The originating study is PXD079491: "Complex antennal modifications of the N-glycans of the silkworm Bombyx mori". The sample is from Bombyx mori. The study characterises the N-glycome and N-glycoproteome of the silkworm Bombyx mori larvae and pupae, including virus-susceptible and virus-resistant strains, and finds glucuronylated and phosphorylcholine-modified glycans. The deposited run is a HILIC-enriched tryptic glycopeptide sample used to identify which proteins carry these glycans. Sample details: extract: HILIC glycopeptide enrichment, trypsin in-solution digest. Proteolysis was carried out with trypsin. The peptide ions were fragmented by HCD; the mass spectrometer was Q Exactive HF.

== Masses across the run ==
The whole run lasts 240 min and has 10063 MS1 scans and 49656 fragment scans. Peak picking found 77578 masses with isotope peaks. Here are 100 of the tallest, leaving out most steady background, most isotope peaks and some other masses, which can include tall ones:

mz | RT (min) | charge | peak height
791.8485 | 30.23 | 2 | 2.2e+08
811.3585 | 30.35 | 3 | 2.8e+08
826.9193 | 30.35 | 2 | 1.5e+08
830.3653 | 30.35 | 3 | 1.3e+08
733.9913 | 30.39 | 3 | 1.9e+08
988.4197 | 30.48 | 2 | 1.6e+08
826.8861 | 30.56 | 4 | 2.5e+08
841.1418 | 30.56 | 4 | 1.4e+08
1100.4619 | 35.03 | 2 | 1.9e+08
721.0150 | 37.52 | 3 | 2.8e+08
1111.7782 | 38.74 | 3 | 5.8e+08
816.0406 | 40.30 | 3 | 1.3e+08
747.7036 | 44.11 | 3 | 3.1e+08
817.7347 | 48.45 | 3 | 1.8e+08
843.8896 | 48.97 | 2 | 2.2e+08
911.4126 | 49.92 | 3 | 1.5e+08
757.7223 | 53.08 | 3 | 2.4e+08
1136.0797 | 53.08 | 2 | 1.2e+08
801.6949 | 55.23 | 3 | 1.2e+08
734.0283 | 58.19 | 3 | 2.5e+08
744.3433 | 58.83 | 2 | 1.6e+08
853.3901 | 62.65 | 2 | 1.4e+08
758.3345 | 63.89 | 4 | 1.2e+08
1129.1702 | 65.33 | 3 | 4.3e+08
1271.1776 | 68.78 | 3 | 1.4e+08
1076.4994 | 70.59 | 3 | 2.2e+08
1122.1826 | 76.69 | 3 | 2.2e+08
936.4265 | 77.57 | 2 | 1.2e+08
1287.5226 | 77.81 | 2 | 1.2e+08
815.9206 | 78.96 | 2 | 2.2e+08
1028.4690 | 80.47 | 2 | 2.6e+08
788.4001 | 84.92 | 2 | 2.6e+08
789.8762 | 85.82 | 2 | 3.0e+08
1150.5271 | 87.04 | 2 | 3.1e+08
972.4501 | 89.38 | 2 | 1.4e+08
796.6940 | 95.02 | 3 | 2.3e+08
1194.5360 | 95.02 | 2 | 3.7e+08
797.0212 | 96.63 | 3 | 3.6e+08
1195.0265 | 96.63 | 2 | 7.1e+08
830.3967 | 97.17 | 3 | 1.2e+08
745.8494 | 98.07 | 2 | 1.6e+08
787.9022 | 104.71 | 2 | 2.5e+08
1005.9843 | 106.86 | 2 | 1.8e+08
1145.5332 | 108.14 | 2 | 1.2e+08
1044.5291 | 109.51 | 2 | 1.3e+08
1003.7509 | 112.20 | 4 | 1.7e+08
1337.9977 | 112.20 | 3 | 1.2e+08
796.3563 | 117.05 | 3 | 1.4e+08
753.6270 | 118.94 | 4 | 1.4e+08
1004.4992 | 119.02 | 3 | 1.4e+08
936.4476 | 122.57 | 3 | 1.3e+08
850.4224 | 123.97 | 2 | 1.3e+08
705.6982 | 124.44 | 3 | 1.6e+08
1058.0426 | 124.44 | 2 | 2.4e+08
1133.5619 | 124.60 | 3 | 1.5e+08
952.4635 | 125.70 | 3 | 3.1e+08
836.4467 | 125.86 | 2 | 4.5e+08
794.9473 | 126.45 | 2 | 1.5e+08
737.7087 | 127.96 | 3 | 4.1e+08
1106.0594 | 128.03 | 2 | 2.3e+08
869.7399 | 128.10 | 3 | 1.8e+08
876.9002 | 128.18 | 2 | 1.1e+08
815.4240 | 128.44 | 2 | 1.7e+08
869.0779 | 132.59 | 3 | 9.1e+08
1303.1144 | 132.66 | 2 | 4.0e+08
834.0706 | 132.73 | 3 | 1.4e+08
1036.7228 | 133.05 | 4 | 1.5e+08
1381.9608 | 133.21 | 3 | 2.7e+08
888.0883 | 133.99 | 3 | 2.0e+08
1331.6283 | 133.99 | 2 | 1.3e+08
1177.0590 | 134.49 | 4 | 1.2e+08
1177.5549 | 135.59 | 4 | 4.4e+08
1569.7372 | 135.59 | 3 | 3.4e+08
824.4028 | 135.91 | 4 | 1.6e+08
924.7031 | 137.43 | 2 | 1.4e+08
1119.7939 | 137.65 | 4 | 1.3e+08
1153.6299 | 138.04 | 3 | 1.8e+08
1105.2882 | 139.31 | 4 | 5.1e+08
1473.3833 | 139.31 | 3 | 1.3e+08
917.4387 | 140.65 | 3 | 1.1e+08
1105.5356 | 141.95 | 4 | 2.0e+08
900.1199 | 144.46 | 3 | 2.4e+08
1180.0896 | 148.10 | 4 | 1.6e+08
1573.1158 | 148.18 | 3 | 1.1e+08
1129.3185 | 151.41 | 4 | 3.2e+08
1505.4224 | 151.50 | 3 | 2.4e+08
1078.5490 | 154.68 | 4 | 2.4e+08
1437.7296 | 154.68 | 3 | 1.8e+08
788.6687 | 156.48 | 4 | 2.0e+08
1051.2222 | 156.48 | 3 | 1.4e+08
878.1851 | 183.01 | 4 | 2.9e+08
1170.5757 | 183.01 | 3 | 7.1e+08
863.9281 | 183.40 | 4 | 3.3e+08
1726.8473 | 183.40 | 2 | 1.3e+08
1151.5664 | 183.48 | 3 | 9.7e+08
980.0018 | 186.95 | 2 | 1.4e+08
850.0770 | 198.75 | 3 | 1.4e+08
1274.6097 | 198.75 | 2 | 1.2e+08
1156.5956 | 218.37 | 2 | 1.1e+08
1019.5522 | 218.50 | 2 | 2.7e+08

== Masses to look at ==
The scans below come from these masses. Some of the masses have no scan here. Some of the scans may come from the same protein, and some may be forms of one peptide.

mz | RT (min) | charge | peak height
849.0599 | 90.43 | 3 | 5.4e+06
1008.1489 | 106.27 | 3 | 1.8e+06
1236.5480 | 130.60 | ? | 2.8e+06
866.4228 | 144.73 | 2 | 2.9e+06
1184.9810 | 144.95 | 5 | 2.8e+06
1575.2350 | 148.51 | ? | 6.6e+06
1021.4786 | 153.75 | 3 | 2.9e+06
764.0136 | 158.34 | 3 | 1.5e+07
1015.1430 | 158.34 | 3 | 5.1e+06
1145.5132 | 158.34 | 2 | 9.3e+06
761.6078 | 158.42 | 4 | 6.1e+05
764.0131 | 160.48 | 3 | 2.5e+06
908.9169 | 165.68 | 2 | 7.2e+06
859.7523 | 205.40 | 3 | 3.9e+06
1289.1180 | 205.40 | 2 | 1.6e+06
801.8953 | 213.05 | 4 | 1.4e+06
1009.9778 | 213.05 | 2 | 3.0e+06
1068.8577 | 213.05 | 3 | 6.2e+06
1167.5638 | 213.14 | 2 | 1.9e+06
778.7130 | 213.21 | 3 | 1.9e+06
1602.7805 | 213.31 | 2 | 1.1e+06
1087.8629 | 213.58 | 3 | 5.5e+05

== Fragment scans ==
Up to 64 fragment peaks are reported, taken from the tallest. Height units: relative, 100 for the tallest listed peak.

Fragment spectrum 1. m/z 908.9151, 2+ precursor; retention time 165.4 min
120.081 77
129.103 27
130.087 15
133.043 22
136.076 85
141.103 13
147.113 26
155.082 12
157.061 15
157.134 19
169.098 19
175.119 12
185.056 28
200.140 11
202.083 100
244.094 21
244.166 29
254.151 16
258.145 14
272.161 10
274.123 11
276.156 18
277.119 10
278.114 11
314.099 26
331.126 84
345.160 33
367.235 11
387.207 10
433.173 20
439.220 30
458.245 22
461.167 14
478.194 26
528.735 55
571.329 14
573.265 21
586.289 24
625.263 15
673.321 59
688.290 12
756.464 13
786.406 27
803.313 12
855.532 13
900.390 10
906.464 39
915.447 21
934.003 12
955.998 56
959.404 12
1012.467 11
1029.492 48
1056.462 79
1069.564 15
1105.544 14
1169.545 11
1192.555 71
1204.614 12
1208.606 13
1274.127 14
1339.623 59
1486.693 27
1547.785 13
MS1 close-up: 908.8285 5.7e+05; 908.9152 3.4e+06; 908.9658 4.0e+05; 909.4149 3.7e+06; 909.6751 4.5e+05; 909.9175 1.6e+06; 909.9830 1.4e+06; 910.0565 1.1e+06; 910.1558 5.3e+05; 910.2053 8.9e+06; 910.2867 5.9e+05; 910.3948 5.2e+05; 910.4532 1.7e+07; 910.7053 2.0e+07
Ranked matches:
#1 SNEFFYNEISFYEK | confident, 99%
What each peak is: 147.113 -> y1, 276.156 -> y2, 439.220 -> y3, 586.289 -> y4, 673.321 -> y5, 786.406 -> y6, 915.447 -> y7, 1029.492 -> y8, 1192.555 -> y9, 1339.623 -> y10, 1486.693 -> y11, 202.083 -> b2, 331.126 -> b3, 478.194 -> b4, 625.263 -> b5, 129.103 -> y1-H2O, 130.087 -> y1-NH3, 258.145 -> y2-H2O, 1012.467 -> y8-NH3, 185.056 -> b2-NH3, 314.099 -> b3-NH3, 461.167 -> b4-NH3, 900.390 -> prec-NH3(2+), 244.094 -> internal NE, 277.119 -> internal EF, 278.114 -> internal YN, 120.081 -> imm. F, 136.076 -> imm. Y

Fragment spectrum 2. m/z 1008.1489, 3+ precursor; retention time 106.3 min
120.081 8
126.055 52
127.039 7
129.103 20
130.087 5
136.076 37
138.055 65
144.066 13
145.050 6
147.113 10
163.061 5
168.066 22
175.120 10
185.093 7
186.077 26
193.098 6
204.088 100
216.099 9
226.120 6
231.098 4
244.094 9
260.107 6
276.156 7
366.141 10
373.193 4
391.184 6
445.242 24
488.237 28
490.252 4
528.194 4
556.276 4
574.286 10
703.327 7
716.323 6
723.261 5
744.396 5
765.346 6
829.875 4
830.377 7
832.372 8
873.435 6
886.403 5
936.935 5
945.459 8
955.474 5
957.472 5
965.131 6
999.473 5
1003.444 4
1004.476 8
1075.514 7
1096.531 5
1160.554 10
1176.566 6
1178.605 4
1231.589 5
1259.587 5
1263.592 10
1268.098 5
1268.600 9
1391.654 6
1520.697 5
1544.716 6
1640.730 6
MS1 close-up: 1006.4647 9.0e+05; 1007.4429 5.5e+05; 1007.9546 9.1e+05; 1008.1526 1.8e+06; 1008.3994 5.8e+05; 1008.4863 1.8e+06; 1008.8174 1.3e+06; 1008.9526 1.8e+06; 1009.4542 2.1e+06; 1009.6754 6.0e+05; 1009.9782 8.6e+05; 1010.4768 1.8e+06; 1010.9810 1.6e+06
Ranked matches:
#1 ETAEFTKPLNTEEATEASQLESQPDEK | probable, 90%
What each peak is: 147.113 -> y1, 276.156 -> y2, 391.184 -> y3, 488.237 -> y4, 703.327 -> y6, 832.372 -> y7, 945.459 -> y8, 1160.554 -> y10, 1231.589 -> y11, 1003.444 -> y18(2+), 965.131 -> y26(3+), 231.098 -> b2, 1268.098 -> b23(2+), 129.103 -> y1-H2O, 130.087 -> y1-NH3, 1544.716 -> b14-NH3, 1259.587 -> b23-NH3(2+), 120.081 -> imm. F, 1268.600 -> b23(2+) iso1

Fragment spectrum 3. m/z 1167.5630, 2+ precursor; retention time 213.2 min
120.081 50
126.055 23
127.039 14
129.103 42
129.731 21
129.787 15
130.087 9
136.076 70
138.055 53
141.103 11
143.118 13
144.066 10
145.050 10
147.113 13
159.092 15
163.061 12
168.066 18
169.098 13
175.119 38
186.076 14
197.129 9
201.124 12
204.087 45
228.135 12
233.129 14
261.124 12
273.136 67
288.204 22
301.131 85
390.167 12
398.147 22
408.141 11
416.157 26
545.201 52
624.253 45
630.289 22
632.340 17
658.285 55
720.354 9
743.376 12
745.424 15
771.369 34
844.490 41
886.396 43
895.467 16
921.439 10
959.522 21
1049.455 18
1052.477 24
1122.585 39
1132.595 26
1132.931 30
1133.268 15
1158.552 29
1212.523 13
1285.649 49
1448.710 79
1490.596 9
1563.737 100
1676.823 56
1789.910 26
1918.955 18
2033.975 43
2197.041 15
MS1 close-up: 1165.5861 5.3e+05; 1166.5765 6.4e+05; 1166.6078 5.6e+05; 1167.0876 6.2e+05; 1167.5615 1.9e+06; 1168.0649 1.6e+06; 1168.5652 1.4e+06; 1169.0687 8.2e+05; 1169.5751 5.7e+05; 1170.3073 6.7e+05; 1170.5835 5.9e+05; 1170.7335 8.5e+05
Ranked matches:
#1 HYDELIDYYYDVLSQEIR | confident, 99%
What each peak is: 175.119 -> y1, 288.204 -> y2, 632.340 -> y5, 745.424 -> y6, 844.490 -> y7, 959.522 -> y8, 1122.585 -> y9, 1285.649 -> y10, 1448.710 -> y11, 1563.737 -> y12, 1676.823 -> y13, 1789.910 -> y14, 1918.955 -> y15, 2033.975 -> y16, 2197.041 -> y17, 301.131 -> b2, 416.157 -> b3, 545.201 -> b4, 658.285 -> b5, 771.369 -> b6, 886.396 -> b7, 1049.455 -> b8, 1212.523 -> b9, 398.147 -> b3-H2O, 273.136 -> a2, 630.289 -> a5, 743.376 -> a6, 1158.552 -> prec-H2O(2+), 201.124 -> internal LS, 408.141 -> internal YDE, 136.076 -> imm. Y

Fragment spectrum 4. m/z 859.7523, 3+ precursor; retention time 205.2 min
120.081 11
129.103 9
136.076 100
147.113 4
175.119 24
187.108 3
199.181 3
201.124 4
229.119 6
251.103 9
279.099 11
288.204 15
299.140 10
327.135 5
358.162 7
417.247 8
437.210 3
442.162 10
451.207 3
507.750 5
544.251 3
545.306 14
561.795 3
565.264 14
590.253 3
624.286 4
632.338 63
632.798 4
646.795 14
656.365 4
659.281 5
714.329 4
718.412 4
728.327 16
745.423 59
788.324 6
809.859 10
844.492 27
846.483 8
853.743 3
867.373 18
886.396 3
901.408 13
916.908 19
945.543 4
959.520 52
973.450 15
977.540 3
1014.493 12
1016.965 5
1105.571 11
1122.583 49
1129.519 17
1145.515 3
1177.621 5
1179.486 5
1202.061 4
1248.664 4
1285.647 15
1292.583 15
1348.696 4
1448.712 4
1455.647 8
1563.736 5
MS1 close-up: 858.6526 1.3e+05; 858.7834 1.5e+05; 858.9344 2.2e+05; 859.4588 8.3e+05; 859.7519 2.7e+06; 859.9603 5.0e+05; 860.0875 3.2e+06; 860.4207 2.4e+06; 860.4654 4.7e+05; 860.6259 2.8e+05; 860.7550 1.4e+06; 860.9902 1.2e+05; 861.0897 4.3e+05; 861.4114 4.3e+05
Relative to scan 3, the neutral mass is about 243.12 Da heavier. The peaks in common include scan 3's y5, y6, y7, y8, y9, y10, y11 and y12. Moved by the same mass: that scan's b2 to 544.251 (b4 here), b3 to 659.281 (b5 here), b4 to 788.324 (b6 here), b5 to 901.408 (b7 here), b6 to 1014.493 (b8 here).
Ranked matches:
#1 DKHYDELIDYYYDVLSQEIR | confident, 99%
What each peak is: 175.119 -> y1, 288.204 -> y2, 417.247 -> y3, 545.306 -> y4, 632.338 -> y5, 745.423 -> y6, 844.492 -> y7, 959.520 -> y8, 1122.583 -> y9, 561.795 -> y9(2+), 1285.647 -> y10, 1448.712 -> y11, 1563.736 -> y12, 544.251 -> b4, 659.281 -> b5, 788.324 -> b6, 901.408 -> b7, 451.207 -> b7(2+), 1014.493 -> b8, 507.750 -> b8(2+), 1129.519 -> b9, 565.264 -> b9(2+), 1292.583 -> b10, 646.795 -> b10(2+), 1455.647 -> b11, 728.327 -> b11(2+), 809.859 -> b12(2+), 867.373 -> b13(2+), 916.908 -> b14(2+), 973.450 -> b15(2+), 1016.965 -> b16(2+), 1145.515 -> b18(2+), 1202.061 -> b19(2+), 853.743 -> prec-H2O(3+), 201.124 -> internal LS, 229.119 -> internal ID, 251.103 -> internal YD-CO, 279.099 -> internal YD, 299.140 -> internal YY-CO, 327.135 -> internal YY, 358.162 -> internal DEL, 442.162 -> internal DYY, 136.076 -> imm. Y

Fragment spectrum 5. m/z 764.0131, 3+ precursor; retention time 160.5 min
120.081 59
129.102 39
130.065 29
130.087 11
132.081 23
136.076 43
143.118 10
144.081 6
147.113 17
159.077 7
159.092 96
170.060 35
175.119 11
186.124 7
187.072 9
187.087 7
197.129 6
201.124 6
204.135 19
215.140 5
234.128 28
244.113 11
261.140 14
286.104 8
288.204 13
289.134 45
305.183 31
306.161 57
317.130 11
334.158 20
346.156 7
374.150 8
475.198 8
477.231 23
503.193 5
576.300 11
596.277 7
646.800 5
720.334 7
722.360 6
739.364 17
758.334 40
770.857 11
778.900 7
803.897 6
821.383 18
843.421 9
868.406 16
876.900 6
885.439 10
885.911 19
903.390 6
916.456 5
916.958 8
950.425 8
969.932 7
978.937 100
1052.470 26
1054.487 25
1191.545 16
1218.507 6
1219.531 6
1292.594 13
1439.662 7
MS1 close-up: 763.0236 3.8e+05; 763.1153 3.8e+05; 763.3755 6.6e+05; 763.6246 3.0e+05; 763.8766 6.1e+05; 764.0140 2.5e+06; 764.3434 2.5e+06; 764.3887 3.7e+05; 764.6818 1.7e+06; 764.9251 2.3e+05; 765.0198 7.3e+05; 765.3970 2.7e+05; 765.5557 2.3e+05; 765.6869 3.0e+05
Ranked matches:
#1 WFGEETTFTHWEYVGDTGK | confident, 99%
What each peak is: 147.113 -> y1, 204.135 -> y2, 305.183 -> y3, 477.231 -> y5, 576.300 -> y6, 739.364 -> y7, 868.406 -> y8, 1054.487 -> y9, 1191.545 -> y10, 596.277 -> y10(2+), 1292.594 -> y11, 646.800 -> y11(2+), 1439.662 -> y12, 720.334 -> y12(2+), 770.857 -> y13(2+), 821.383 -> y14(2+), 885.911 -> y15(2+), 950.425 -> y16(2+), 978.937 -> y17(2+), 1052.470 -> y18(2+), 334.158 -> b2, 129.102 -> y1-H2O, 130.087 -> y1-NH3, 186.124 -> y2-H2O, 876.900 -> y15-H2O(2+), 969.932 -> y17-H2O(2+), 306.161 -> a2, 758.334 -> prec-NH3(3+), 159.077 -> internal TG, 187.072 -> internal GE, 120.081 -> imm. F, 136.076 -> imm. Y, 159.092 -> imm. W

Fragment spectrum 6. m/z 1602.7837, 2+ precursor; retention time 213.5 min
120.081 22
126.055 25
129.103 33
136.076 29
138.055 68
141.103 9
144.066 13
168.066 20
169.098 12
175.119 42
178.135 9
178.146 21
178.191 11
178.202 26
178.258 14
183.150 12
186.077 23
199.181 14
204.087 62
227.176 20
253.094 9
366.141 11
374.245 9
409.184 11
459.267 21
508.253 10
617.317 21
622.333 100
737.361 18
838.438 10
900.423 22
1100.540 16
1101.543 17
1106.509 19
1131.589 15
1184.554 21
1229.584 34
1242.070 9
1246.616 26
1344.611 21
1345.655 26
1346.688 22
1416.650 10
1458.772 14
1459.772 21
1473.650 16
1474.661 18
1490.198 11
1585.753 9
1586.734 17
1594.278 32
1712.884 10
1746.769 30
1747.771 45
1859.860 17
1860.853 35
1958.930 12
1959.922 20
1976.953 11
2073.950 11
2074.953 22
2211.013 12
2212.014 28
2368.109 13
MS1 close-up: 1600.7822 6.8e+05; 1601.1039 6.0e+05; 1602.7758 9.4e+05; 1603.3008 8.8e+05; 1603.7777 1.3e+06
Ranked matches:
#1 LLFSYVDGVHDVIC(+57.02)LEDESIYDYGGAVR | confident, 99%
What each peak is: 175.119 -> y1, 459.267 -> y5, 622.333 -> y6, 737.361 -> y7, 900.423 -> y8, 1100.540 -> y10, 1229.584 -> y11, 1344.611 -> y12, 1473.650 -> y13, 1586.734 -> y14, 1746.769 -> y15, 1859.860 -> y16, 1958.930 -> y17, 2073.950 -> y18, 2211.013 -> y19, 227.176 -> b2, 374.245 -> b3, 838.438 -> b7, 1131.589 -> b10, 1246.616 -> b11, 1458.772 -> b13, 199.181 -> a2, 253.094 -> internal HD, 409.184 -> internal DGVH, 120.081 -> imm. F, 136.076 -> imm. Y, 1101.543 -> y10 iso1, 1459.772 -> b13 iso1, 1474.661 -> y13 iso1, 1747.771 -> y15 iso1, 1860.853 -> y16 iso1, 1959.922 -> y17 iso1, 2074.953 -> y18 iso1, 2212.014 -> y19 iso1

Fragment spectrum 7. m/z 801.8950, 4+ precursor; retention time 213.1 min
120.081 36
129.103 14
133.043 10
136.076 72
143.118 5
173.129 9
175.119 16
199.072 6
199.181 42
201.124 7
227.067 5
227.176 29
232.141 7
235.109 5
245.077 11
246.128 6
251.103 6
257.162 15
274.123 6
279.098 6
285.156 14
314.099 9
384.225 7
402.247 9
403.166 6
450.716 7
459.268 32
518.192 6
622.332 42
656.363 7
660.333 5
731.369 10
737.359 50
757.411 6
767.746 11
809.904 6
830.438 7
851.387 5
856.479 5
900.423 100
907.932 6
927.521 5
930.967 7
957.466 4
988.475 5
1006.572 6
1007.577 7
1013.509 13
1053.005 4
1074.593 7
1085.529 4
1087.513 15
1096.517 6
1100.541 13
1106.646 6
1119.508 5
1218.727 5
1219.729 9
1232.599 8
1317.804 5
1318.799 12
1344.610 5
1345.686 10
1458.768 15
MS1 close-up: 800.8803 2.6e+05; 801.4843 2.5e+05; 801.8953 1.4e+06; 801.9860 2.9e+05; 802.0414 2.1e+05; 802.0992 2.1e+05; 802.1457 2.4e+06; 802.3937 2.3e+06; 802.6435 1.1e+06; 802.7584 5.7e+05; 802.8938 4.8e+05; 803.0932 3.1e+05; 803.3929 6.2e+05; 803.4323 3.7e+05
The same neutral mass as scan 6, in a different charge state and at about the same time. Shared peaks include scan 6's b13, y1, y5, y6, y7, y8, y10 and y12.
Ranked matches:
#1 LLFSYVDGVHDVIC(+57.02)LEDESIYDYGGAVR | confident, 99%
What each peak is: 175.119 -> y1, 402.247 -> y4, 459.268 -> y5, 622.332 -> y6, 737.359 -> y7, 900.423 -> y8, 450.716 -> y8(2+), 1013.509 -> y9, 1100.541 -> y10, 1344.610 -> y12, 227.176 -> b2, 1345.686 -> b12, 1458.768 -> b13, 809.904 -> b14(2+), 930.967 -> b16(2+), 988.475 -> b17(2+), 1053.005 -> b18(2+), 1096.517 -> b19(2+), 257.162 -> y2-NH3, 1087.513 -> b19-H2O(2+), 199.181 -> a2, 173.129 -> internal SI-CO, 201.124 -> internal SI, 227.067 -> internal ED-H2O, 235.109 -> internal FS, 245.077 -> internal ED, 246.128 -> internal IC(+57.02)-CO, 251.103 -> internal SY, 274.123 -> internal IC(+57.02), 279.098 -> internal YD, 285.156 -> internal GGAV, 403.166 -> internal C(+57.02)LE, 518.192 -> internal C(+57.02)LED, 120.081 -> imm. F, 133.043 -> imm. C(cam), 136.076 -> imm. Y

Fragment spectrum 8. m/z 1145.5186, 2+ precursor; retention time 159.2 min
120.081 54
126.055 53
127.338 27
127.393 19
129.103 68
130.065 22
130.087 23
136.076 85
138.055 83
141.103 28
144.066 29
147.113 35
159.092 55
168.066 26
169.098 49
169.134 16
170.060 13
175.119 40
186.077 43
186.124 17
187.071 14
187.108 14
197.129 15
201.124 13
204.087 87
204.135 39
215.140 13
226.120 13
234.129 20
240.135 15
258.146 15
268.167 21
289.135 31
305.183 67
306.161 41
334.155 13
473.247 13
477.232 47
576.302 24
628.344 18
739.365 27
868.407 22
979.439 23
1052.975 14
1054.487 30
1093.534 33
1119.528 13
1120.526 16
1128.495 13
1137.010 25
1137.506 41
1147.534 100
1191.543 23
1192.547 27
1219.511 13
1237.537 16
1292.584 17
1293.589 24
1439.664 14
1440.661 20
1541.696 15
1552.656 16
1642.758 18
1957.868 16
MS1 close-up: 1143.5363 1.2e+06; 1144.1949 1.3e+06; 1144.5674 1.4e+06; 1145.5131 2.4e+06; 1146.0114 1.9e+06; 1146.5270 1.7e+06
The same neutral mass as scan 5, at another charge. Recurring here: that scan's y5, y6, y7, y8, y9, y10, y11 and y12.
Ranked matches:
#1 WFGEETTFTHWEYVGDTGK | confident, 99%
What each peak is: 147.113 -> y1, 204.135 -> y2, 305.183 -> y3, 477.232 -> y5, 576.302 -> y6, 739.365 -> y7, 868.407 -> y8, 1054.487 -> y9, 1191.543 -> y10, 1292.584 -> y11, 1439.664 -> y12, 334.155 -> b2, 129.103 -> y1-H2O, 130.087 -> y1-NH3, 186.124 -> y2-H2O, 187.108 -> y2-NH3, 306.161 -> a2, 120.081 -> imm. F, 136.076 -> imm. Y, 159.092 -> imm. W, 1192.547 -> y10 iso1, 1293.589 -> y11 iso1, 1440.661 -> y12 iso1

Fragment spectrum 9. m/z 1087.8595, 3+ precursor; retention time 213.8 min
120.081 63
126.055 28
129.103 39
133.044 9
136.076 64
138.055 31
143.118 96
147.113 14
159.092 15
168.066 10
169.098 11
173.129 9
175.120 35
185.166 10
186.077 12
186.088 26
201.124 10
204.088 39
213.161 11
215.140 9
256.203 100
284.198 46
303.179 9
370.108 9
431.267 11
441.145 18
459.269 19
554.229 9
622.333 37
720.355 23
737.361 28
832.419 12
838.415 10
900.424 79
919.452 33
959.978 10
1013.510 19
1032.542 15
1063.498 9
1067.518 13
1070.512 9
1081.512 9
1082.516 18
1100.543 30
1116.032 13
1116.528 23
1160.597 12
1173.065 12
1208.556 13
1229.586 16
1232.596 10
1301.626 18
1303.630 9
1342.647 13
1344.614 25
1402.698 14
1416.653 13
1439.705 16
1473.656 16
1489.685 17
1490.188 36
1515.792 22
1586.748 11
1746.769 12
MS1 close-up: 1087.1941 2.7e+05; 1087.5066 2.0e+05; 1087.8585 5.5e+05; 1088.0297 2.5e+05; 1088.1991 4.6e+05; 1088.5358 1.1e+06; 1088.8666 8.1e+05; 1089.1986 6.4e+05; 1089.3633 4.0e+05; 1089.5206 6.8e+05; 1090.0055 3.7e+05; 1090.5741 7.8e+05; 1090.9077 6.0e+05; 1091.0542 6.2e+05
Relative to scan 6, the neutral mass is about 57.00 Da heavier. Recurring here: that scan's y7, y8, y10, y11, y12, y13, y14 and y15. Shifted by that mass: that scan's b11 to 1303.630, b13 to 1515.792.
Ranked matches:
#1 (+57.02)-LLFSYVDGVHDVIC(+57.02)LEDESIYDYGGAVR | possible, 60%
What each peak is: 175.120 -> y1, 459.269 -> y5, 622.333 -> y6, 737.361 -> y7, 900.424 -> y8, 1013.510 -> y9, 1100.543 -> y10, 1229.586 -> y11, 1344.614 -> y12, 1473.656 -> y13, 1586.748 -> y14, 1746.769 -> y15, 1489.685 -> y26(2+), 284.198 -> b2, 431.267 -> b3, 1303.630 -> b11, 1402.698 -> b12, 1515.792 -> b13, 838.415 -> b14(2+), 1081.512 -> b18(2+), 1116.032 -> b19-H2O(2+), 143.118 -> a1, 256.203 -> a2, 173.129 -> internal SI-CO, 185.166 -> internal VI-CO, 186.088 -> internal GGA, 201.124 -> internal SI, 213.161 -> internal VI, 120.081 -> imm. F, 133.044 -> imm. C(cam), 136.076 -> imm. Y, 1116.528 -> b19-H2O(2+) iso1, 1490.188 -> y26(2+) iso1

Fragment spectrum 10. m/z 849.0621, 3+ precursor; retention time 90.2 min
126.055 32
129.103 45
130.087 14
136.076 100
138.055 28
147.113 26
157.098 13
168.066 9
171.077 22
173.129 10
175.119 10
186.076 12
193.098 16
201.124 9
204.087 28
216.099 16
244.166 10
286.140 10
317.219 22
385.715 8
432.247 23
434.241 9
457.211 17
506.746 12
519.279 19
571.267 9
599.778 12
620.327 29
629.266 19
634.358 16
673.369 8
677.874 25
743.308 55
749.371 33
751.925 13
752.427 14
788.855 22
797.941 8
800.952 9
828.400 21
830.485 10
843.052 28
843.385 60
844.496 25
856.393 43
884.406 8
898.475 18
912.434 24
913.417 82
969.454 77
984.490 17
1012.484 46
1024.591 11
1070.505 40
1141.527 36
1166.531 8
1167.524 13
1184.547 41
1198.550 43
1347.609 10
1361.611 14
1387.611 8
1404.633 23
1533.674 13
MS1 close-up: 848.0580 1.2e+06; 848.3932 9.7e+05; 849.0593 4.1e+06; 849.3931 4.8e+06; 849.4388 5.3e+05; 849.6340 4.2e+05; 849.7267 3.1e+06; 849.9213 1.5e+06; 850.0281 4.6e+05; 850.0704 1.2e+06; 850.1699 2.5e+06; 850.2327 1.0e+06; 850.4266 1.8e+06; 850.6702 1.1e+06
Ranked matches:
#1 HMLDGFDNSTQLC(+57.02)YGDRKMTR | unlikely, 25%
What each peak is: 175.119 -> y1, 856.393 -> y14-H2O(2+), 843.052 -> prec-H2O(3+), 843.385 -> prec-NH3(3+), 136.076 -> imm. Y

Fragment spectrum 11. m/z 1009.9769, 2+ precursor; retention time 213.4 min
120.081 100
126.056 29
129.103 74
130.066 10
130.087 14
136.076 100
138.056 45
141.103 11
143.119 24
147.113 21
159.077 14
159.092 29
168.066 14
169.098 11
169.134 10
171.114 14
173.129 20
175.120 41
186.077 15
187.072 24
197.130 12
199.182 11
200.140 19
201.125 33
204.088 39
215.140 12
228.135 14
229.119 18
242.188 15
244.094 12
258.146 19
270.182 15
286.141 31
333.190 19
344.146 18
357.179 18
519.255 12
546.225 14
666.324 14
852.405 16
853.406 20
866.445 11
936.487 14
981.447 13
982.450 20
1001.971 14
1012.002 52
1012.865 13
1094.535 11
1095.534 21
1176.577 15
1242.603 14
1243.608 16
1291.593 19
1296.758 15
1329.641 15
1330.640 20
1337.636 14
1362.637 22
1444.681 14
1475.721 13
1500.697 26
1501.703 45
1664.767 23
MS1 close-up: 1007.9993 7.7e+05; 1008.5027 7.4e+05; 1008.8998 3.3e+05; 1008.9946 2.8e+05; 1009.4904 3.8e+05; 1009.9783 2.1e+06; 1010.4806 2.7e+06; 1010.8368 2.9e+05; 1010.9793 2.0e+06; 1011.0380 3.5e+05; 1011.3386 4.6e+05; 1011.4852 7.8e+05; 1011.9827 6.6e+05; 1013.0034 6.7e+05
Ranked matches:
#1 GEVAYGNSFLEWFADSAR | confident, 99%
What each peak is: 175.120 -> y1, 333.190 -> y3, 519.255 -> y5, 666.324 -> y6, 852.405 -> y7, 981.447 -> y8, 1094.535 -> y9, 187.072 -> b2, 286.141 -> b3, 357.179 -> b4, 1500.697 -> b13, 159.077 -> a2, 258.146 -> a3, 120.081 -> imm. F, 136.076 -> imm. Y, 159.092 -> imm. W, 1501.703 -> b13 iso1

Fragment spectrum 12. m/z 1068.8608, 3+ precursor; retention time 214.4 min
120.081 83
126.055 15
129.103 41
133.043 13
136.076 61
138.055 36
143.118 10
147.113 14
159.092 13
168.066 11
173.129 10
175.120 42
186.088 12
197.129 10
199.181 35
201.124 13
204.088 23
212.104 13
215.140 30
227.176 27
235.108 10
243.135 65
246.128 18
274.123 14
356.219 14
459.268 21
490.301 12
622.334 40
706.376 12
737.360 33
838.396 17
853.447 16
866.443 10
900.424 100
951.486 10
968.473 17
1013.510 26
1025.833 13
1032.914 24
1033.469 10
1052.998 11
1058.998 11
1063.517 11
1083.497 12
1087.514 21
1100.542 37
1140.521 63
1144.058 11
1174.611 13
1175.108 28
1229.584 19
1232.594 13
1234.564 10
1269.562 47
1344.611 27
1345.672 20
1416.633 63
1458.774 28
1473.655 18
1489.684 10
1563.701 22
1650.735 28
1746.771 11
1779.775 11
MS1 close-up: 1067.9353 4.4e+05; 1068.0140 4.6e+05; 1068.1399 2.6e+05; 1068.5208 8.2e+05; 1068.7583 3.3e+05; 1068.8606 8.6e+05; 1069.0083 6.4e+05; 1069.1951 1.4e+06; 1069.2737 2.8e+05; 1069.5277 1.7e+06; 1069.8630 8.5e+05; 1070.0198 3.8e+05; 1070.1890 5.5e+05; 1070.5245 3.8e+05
Same neutral mass as scan 6, at another charge. Recurring here: that scan's y6, y7, y8, y10, y11, y12, y13 and y15.
Ranked matches:
#1 LLFSYVDGVHDVIC(+57.02)LEDESIYDYGGAVR | probable, 90%
What each peak is: 175.120 -> y1, 459.268 -> y5, 622.334 -> y6, 737.360 -> y7, 900.424 -> y8, 1013.510 -> y9, 1100.542 -> y10, 1229.584 -> y11, 1344.611 -> y12, 1473.655 -> y13, 1746.771 -> y15, 1489.684 -> y26(2+), 227.176 -> b2, 1345.672 -> b12, 1458.774 -> b13, 866.443 -> b15(2+), 1052.998 -> b18(2+), 1087.514 -> b19-H2O(2+), 1144.058 -> b20-H2O(2+), 199.181 -> a2, 173.129 -> internal SI-CO, 186.088 -> internal GGA, 201.124 -> internal SI, 215.140 -> internal LE-CO, 235.108 -> internal FS, 243.135 -> internal LE, 246.128 -> internal IC(+57.02)-CO, 274.123 -> internal IC(+57.02), 120.081 -> imm. F, 133.043 -> imm. C(cam), 136.076 -> imm. Y

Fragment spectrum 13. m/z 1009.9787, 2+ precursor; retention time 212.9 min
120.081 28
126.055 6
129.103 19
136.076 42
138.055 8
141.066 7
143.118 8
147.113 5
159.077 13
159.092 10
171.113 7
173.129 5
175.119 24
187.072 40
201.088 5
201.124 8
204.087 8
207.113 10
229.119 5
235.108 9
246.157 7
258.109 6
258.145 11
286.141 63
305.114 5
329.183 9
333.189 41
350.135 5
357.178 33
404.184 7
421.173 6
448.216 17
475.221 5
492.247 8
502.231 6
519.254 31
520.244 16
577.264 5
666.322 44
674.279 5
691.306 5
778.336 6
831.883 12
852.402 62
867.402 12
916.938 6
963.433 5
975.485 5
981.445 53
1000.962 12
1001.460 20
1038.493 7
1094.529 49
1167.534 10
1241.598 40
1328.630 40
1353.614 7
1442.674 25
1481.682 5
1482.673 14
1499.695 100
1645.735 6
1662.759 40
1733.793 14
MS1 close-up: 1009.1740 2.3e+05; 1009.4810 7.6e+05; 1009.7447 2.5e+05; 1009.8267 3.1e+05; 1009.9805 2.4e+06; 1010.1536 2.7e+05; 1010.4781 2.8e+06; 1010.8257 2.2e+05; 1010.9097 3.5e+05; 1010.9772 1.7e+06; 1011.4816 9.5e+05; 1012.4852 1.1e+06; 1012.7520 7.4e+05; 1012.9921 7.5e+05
Same precursor as scan 11 and at about the same time. The peaks in common include scan 11's b4, y1, y3, y5, y6, y7, y8 and y9.
Ranked matches:
#1 GEVAYGNSFLEWFADSAR | confident, 99%
What each peak is: 175.119 -> y1, 246.157 -> y2, 333.189 -> y3, 448.216 -> y4, 519.254 -> y5, 666.322 -> y6, 852.402 -> y7, 981.445 -> y8, 1094.529 -> y9, 1241.598 -> y10, 1328.630 -> y11, 1442.674 -> y12, 1499.695 -> y13, 1662.759 -> y14, 831.883 -> y14(2+), 1733.793 -> y15, 867.402 -> y15(2+), 916.938 -> y16(2+), 187.072 -> b2, 286.141 -> b3, 357.178 -> b4, 520.244 -> b5, 577.264 -> b6, 691.306 -> b7, 778.336 -> b8, 1038.493 -> b10, 1167.534 -> b11, 1353.614 -> b12, 963.433 -> y8-H2O, 1481.682 -> y13-H2O, 1645.735 -> y14-NH3, 502.231 -> b5-H2O, 674.279 -> b7-NH3, 1482.673 -> b13-H2O, 159.077 -> a2, 258.145 -> a3, 329.183 -> a4, 492.247 -> a5, 1000.962 -> prec-H2O(2+), 1001.460 -> prec-NH3(2+), 143.118 -> internal VA-CO, 171.113 -> internal VA, 201.124 -> internal EV-CO, 207.113 -> internal AY-CO, 229.119 -> internal EV, 235.108 -> internal AY, 421.173 -> internal FADS, 120.081 -> imm. F, 136.076 -> imm. Y, 159.092 -> imm. W

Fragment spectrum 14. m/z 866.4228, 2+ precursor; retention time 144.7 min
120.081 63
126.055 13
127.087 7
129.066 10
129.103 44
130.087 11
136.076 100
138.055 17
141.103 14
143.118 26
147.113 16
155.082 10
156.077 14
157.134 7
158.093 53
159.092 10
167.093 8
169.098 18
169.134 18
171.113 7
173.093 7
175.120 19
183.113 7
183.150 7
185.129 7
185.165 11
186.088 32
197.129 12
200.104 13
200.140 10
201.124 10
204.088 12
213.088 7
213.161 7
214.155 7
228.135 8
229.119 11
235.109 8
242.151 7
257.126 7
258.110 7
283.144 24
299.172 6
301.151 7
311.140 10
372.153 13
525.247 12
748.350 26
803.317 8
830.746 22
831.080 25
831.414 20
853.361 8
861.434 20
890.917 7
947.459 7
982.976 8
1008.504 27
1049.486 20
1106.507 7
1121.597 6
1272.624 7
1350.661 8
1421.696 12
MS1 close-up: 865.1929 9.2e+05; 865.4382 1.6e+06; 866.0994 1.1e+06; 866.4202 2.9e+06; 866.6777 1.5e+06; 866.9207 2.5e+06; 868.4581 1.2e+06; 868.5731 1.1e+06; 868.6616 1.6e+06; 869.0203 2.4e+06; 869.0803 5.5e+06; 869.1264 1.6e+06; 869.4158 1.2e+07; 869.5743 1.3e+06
Ranked matches:
#1 FYADNLFLGEQEASK | confident, 99%
What each peak is: 147.113 -> y1, 748.350 -> y7, 861.434 -> y8, 1008.504 -> y9, 1121.597 -> y10, 1350.661 -> y12, 1421.696 -> y13, 311.140 -> b2, 129.103 -> y1-H2O, 130.087 -> y1-NH3, 283.144 -> a2, 120.081 -> imm. F, 136.076 -> imm. Y

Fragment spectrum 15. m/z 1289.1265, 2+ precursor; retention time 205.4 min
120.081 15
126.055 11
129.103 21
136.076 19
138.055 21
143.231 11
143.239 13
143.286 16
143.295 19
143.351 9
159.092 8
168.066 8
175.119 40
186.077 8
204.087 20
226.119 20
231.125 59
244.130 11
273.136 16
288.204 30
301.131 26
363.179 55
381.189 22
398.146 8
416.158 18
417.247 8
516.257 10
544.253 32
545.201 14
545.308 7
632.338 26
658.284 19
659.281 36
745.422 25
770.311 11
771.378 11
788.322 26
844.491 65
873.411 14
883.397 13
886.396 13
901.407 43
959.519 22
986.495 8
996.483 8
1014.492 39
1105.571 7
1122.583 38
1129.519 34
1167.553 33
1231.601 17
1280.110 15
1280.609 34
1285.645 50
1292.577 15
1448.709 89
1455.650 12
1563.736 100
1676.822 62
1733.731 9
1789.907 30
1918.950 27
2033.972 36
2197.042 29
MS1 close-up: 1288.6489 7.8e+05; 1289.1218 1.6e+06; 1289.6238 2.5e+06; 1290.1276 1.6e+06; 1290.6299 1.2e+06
Same neutral mass as scan 4, at another charge and at about the same time. Shared peaks include that scan's y5, y6, y7, y8, y9, y10, y11 and y12.
Ranked matches:
#1 DKHYDELIDYYYDVLSQEIR | confident, 99%
What each peak is: 175.119 -> y1, 288.204 -> y2, 417.247 -> y3, 545.308 -> y4, 632.338 -> y5, 745.422 -> y6, 844.491 -> y7, 959.519 -> y8, 1122.583 -> y9, 1285.645 -> y10, 1448.709 -> y11, 1563.736 -> y12, 1676.822 -> y13, 1789.907 -> y14, 1918.950 -> y15, 2033.972 -> y16, 2197.042 -> y17, 1167.553 -> y18(2+), 1231.601 -> y19(2+), 244.130 -> b2, 381.189 -> b3, 544.253 -> b4, 659.281 -> b5, 788.322 -> b6, 901.407 -> b7, 1014.492 -> b8, 1129.519 -> b9, 1292.577 -> b10, 1455.650 -> b11, 1733.731 -> b13, 226.119 -> b2-H2O, 363.179 -> b3-H2O, 770.311 -> b6-H2O, 883.397 -> b7-H2O, 996.483 -> b8-H2O, 516.257 -> a4, 873.411 -> a7, 986.495 -> a8, 1280.110 -> prec-H2O(2+), 1280.609 -> prec-NH3(2+), 273.136 -> internal HY-CO, 301.131 -> internal HY, 416.158 -> internal HYD, 545.201 -> internal HYDE, 136.076 -> imm. Y

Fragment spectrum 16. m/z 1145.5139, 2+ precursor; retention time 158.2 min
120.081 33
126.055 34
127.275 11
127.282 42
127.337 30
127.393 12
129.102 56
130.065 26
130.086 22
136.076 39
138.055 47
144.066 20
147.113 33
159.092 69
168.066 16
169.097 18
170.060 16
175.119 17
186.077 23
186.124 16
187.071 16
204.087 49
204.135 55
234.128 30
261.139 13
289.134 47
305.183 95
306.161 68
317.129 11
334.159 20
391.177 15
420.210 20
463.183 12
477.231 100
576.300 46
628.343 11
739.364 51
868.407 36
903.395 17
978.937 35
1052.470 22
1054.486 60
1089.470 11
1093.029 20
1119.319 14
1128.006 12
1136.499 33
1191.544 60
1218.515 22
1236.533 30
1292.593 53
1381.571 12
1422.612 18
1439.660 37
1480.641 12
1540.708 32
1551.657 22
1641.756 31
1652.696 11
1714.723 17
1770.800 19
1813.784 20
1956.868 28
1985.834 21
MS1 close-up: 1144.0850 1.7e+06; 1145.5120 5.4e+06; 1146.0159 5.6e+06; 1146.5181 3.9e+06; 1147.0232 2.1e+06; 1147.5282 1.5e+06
The same neutral mass as scan 5, in a different charge state, but 2 min earlier. The peaks in common include that scan's y7, y8, y9, y10, y11, y12, y17(2+) and y18(2+).
Ranked matches:
#1 WFGEETTFTHWEYVGDTGK | confident, 99%
What each peak is: 147.113 -> y1, 204.135 -> y2, 305.183 -> y3, 420.210 -> y4, 477.231 -> y5, 576.300 -> y6, 739.364 -> y7, 868.407 -> y8, 1054.486 -> y9, 1191.544 -> y10, 1292.593 -> y11, 1439.660 -> y12, 1540.708 -> y13, 1641.756 -> y14, 1770.800 -> y15, 1956.868 -> y17, 978.937 -> y17(2+), 1052.470 -> y18(2+), 334.159 -> b2, 391.177 -> b3, 1236.533 -> b10, 1422.612 -> b11, 1551.657 -> b12, 1714.723 -> b13, 1813.784 -> b14, 1985.834 -> b16, 129.102 -> y1-H2O, 130.086 -> y1-NH3, 186.124 -> y2-H2O, 1218.515 -> b10-H2O, 306.161 -> a2, 1136.499 -> prec-H2O(2+), 187.071 -> internal GE, 463.183 -> internal FGEE, 120.081 -> imm. F, 136.076 -> imm. Y, 159.092 -> imm. W

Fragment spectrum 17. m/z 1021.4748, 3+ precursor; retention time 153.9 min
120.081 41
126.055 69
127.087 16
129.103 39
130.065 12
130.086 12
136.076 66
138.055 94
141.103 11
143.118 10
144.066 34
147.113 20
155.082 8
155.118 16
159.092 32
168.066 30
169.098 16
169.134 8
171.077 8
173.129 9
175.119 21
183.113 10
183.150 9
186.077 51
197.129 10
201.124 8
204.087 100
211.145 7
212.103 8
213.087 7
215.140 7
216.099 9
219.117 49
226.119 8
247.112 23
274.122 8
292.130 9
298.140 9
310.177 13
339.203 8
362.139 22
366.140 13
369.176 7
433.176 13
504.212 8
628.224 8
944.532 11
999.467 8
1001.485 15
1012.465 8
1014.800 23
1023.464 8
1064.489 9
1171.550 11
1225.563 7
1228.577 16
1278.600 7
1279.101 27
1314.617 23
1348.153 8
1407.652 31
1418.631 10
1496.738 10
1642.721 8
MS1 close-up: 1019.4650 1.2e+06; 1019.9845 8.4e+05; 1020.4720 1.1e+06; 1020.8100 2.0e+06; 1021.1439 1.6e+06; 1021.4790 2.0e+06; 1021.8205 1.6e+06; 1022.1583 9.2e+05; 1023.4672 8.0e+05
Ranked matches:
#1 M(+15.99)VDAATNTLDTGVISHGDC(+57.02)WTN(+0.98)NFLYK via the M+2 peak | possible, 45%
#2 M(+15.99)VDAATNTLDTGVISHGDC(+57.02)WTNN(+0.98)FLYK via the M+2 peak | possible, 45%
What each peak is for the first candidate: 147.113 -> y1, 310.177 -> y2, 1418.631 -> y11, 1642.721 -> y13, 1064.489 -> y18(2+), 1171.550 -> y20(2+), 1228.577 -> y21(2+), 1279.101 -> y22(2+), 1314.617 -> y23(2+), 1407.652 -> y25(2+), 247.112 -> b2, 362.139 -> b3, 433.176 -> b4, 504.212 -> b5, 129.103 -> y1-H2O, 130.086 -> y1-NH3, 183.113 -> b2-CH4SO, 298.140 -> b3-CH4SO, 219.117 -> a2, 999.467 -> prec-CH4SO(3+), 1014.800 -> prec-H2O(3+), 120.081 -> imm. F, 136.076 -> imm. Y, 159.092 -> imm. W

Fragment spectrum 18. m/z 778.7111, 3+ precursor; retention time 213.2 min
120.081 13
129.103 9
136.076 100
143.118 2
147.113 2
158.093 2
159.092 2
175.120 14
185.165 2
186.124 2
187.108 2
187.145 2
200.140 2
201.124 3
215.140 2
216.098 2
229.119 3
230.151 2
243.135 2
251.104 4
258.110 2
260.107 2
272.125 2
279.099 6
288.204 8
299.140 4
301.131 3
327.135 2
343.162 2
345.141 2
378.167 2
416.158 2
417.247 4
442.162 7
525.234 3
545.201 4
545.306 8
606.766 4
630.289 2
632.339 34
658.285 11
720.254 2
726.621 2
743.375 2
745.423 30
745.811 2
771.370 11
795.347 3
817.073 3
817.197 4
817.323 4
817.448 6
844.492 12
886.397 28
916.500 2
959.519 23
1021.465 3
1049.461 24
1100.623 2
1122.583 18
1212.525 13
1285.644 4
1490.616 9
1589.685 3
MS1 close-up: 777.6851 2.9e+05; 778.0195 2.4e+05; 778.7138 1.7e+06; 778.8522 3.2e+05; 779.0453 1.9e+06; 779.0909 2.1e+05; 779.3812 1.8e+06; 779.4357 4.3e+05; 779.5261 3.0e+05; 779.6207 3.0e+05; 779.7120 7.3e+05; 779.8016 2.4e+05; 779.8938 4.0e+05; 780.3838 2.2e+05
Same neutral mass as scan 3, in a different charge state and at about the same time. The peaks in common include that scan's y1, y2, y5, y6, y7, y8, y9 and y10.
Ranked matches:
#1 HYDELIDYYYDVLSQEIR | confident, 99%
What each peak is: 175.120 -> y1, 288.204 -> y2, 417.247 -> y3, 545.306 -> y4, 632.339 -> y5, 745.423 -> y6, 844.492 -> y7, 959.519 -> y8, 1122.583 -> y9, 1285.644 -> y10, 301.131 -> b2, 416.158 -> b3, 545.201 -> b4, 658.285 -> b5, 771.370 -> b6, 886.397 -> b7, 1049.461 -> b8, 525.234 -> b8(2+), 1212.525 -> b9, 606.766 -> b9(2+), 1490.616 -> b11, 745.811 -> b11(2+), 1589.685 -> b12, 795.347 -> b12(2+), 158.093 -> y1-NH3, 630.289 -> a5, 743.375 -> a6, 1021.465 -> a8, 201.124 -> internal LS, 215.140 -> internal EL-CO, 216.098 -> internal SQ, 229.119 -> internal ID, 243.135 -> internal EL, 251.104 -> internal YD-CO, 258.110 -> internal QE, 279.099 -> internal YD, 299.140 -> internal YY-CO, 327.135 -> internal YY, 345.141 -> internal SQE, 378.167 -> internal YDV, 442.162 -> internal DYY, 136.076 -> imm. Y

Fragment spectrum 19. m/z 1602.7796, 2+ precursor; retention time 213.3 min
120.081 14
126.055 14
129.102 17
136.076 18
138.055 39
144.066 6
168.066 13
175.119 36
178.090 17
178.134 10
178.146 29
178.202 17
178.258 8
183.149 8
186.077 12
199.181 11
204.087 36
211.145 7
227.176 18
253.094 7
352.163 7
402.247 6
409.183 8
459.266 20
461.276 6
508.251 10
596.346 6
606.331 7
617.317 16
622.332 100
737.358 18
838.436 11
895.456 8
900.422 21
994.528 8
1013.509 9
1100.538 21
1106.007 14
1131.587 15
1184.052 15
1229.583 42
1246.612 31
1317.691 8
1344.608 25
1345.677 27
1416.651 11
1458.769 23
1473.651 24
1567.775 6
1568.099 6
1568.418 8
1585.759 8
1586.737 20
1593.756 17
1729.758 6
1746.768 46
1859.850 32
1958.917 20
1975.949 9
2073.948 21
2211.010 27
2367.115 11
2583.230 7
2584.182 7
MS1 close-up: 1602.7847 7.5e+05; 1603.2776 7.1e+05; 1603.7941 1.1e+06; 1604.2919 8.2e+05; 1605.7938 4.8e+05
Same neutral mass as scan 7, at another charge and at about the same time. Shared peaks include that scan's y4, y5, y6, y7, y8, y9, y10 and y12.
Ranked matches:
#1 LLFSYVDGVHDVIC(+57.02)LEDESIYDYGGAVR | confident, 99%
What each peak is: 175.119 -> y1, 402.247 -> y4, 459.266 -> y5, 622.332 -> y6, 737.358 -> y7, 900.422 -> y8, 1013.509 -> y9, 1100.538 -> y10, 1229.583 -> y11, 1344.608 -> y12, 1473.651 -> y13, 1586.737 -> y14, 1746.768 -> y15, 1859.850 -> y16, 1958.917 -> y17, 2073.948 -> y18, 2211.010 -> y19, 1106.007 -> y19(2+), 2367.115 -> y21, 1184.052 -> y21(2+), 227.176 -> b2, 461.276 -> b4, 838.436 -> b7, 895.456 -> b8, 994.528 -> b9, 1131.587 -> b10, 1246.612 -> b11, 1345.677 -> b12, 1458.769 -> b13, 1975.949 -> b17, 606.331 -> b5-H2O, 199.181 -> a2, 1317.691 -> a12, 1593.756 -> prec-H2O(2+), 253.094 -> internal HD, 352.163 -> internal VHD, 409.183 -> internal DGVH, 120.081 -> imm. F, 136.076 -> imm. Y

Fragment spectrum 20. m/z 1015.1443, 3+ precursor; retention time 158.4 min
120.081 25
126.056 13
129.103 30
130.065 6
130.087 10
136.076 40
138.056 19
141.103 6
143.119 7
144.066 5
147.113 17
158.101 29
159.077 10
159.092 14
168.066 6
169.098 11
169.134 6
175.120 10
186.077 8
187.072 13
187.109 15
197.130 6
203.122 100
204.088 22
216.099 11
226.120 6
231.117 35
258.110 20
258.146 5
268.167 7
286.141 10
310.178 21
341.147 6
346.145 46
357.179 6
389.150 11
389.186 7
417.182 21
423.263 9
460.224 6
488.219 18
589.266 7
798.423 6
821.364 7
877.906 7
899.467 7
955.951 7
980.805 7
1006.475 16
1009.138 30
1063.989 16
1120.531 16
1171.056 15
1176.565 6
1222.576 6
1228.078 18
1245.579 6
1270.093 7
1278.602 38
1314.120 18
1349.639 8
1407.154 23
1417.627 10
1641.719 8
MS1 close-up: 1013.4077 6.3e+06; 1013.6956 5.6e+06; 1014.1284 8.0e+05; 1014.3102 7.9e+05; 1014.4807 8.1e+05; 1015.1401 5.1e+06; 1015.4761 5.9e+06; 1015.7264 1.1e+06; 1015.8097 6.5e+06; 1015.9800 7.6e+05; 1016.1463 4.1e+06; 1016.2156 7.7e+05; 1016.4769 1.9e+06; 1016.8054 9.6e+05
Ranked matches:
#1 MVDAATNTLDTGVISHGDC(+57.02)WTNNFLYK | confident, 99%
What each peak is: 147.113 -> y1, 310.178 -> y2, 423.263 -> y3, 798.423 -> y6, 899.467 -> y7, 1245.579 -> y9, 1417.627 -> y11, 1641.719 -> y13, 821.364 -> y13(2+), 877.906 -> y14(2+), 955.951 -> y16(2+), 1006.475 -> y17(2+), 1063.989 -> y18(2+), 1120.531 -> y19(2+), 1171.056 -> y20(2+), 1228.078 -> y21(2+), 1278.602 -> y22(2+), 1314.120 -> y23(2+), 1349.639 -> y24(2+), 1407.154 -> y25(2+), 231.117 -> b2, 346.145 -> b3, 417.182 -> b4, 488.219 -> b5, 589.266 -> b6, 129.103 -> y1-H2O, 130.087 -> y1-NH3, 1270.093 -> y22-NH3(2+), 203.122 -> a2, 389.186 -> a4, 460.224 -> a5, 1009.138 -> prec-H2O(3+), 159.077 -> internal TG, 187.072 -> internal DA, 216.099 -> internal TN, 258.110 -> internal DAA, 258.146 -> internal TGV, 286.141 -> internal VDA, 357.179 -> internal VDAA, 120.081 -> imm. F, 136.076 -> imm. Y, 159.092 -> imm. W

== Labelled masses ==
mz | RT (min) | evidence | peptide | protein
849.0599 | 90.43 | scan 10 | HMLDGFDNSTQLC(+57.02)YGDRKMTR (only a guess) | -
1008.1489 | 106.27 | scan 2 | ETAEFTKPLNTEEATEASQLESQPDEK | Uncharacterized protein (A0A8R2QWQ3)
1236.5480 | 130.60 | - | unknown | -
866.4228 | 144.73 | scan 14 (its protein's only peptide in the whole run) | FYADNLFLGEQEASK | Juvenile hormone binding protein (Q402D3) (rests on one peptide)
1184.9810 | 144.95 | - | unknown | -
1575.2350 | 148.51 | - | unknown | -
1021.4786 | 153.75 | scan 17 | M(+15.99)VDAATNTLDTGVISHGDC(+57.02)WTN(+0.98)NFLYK via the M+2 peak (uncertain) | CHK kinase-like domain-containing protein (A0A8R2DNN7)
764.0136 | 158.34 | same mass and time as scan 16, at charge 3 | WFGEETTFTHWEYVGDTGK | CHK kinase-like domain-containing protein (A0A8R2DNN7)
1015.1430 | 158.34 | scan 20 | MVDAATNTLDTGVISHGDC(+57.02)WTNNFLYK | CHK kinase-like domain-containing protein (A0A8R2DNN7)
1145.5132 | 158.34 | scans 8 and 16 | WFGEETTFTHWEYVGDTGK | CHK kinase-like domain-containing protein (A0A8R2DNN7)
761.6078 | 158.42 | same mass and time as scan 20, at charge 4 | MVDAATNTLDTGVISHGDC(+57.02)WTNNFLYK | CHK kinase-like domain-containing protein (A0A8R2DNN7)
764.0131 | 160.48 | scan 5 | WFGEETTFTHWEYVGDTGK | CHK kinase-like domain-containing protein (A0A8R2DNN7)
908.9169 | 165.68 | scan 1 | SNEFFYNEISFYEK | CHK kinase-like domain-containing protein (A0A8R2DNN7)
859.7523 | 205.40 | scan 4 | DKHYDELIDYYYDVLSQEIR | CHK kinase-like domain-containing protein (A0A8R2DNN7)
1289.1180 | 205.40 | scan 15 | DKHYDELIDYYYDVLSQEIR | CHK kinase-like domain-containing protein (A0A8R2DNN7)
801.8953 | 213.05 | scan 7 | LLFSYVDGVHDVIC(+57.02)LEDESIYDYGGAVR | CHK kinase-like domain-containing protein (A0A8R2DNN7)
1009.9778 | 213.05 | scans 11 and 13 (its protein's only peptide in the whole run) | GEVAYGNSFLEWFADSAR | Succinate-semialdehyde dehydrogenase, mitochondrial (A0A8R1WP59) (rests on one peptide)
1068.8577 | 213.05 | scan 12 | LLFSYVDGVHDVIC(+57.02)LEDESIYDYGGAVR | CHK kinase-like domain-containing protein (A0A8R2DNN7)
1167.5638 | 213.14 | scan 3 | HYDELIDYYYDVLSQEIR | CHK kinase-like domain-containing protein (A0A8R2DNN7)
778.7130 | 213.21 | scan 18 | HYDELIDYYYDVLSQEIR | CHK kinase-like domain-containing protein (A0A8R2DNN7)
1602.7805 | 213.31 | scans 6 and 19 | LLFSYVDGVHDVIC(+57.02)LEDESIYDYGGAVR | CHK kinase-like domain-containing protein (A0A8R2DNN7)
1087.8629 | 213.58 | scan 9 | (+57.02)-LLFSYVDGVHDVIC(+57.02)LEDESIYDYGGAVR (uncertain) | CHK kinase-like domain-containing protein (A0A8R2DNN7), if the peptide is right

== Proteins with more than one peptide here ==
- Scans 1, 3, 4, 5, 6, 7, 8, 12, 15, 16, 17, 18, 19 and 20: 6 peptides of CHK kinase-like domain-containing protein (101744771, A0A8R2DNN7). These scans cover residues 36-54, 98-111, 135-162, 256-282 and 322-341 of its 429 residues. Scan 9 may belong here too.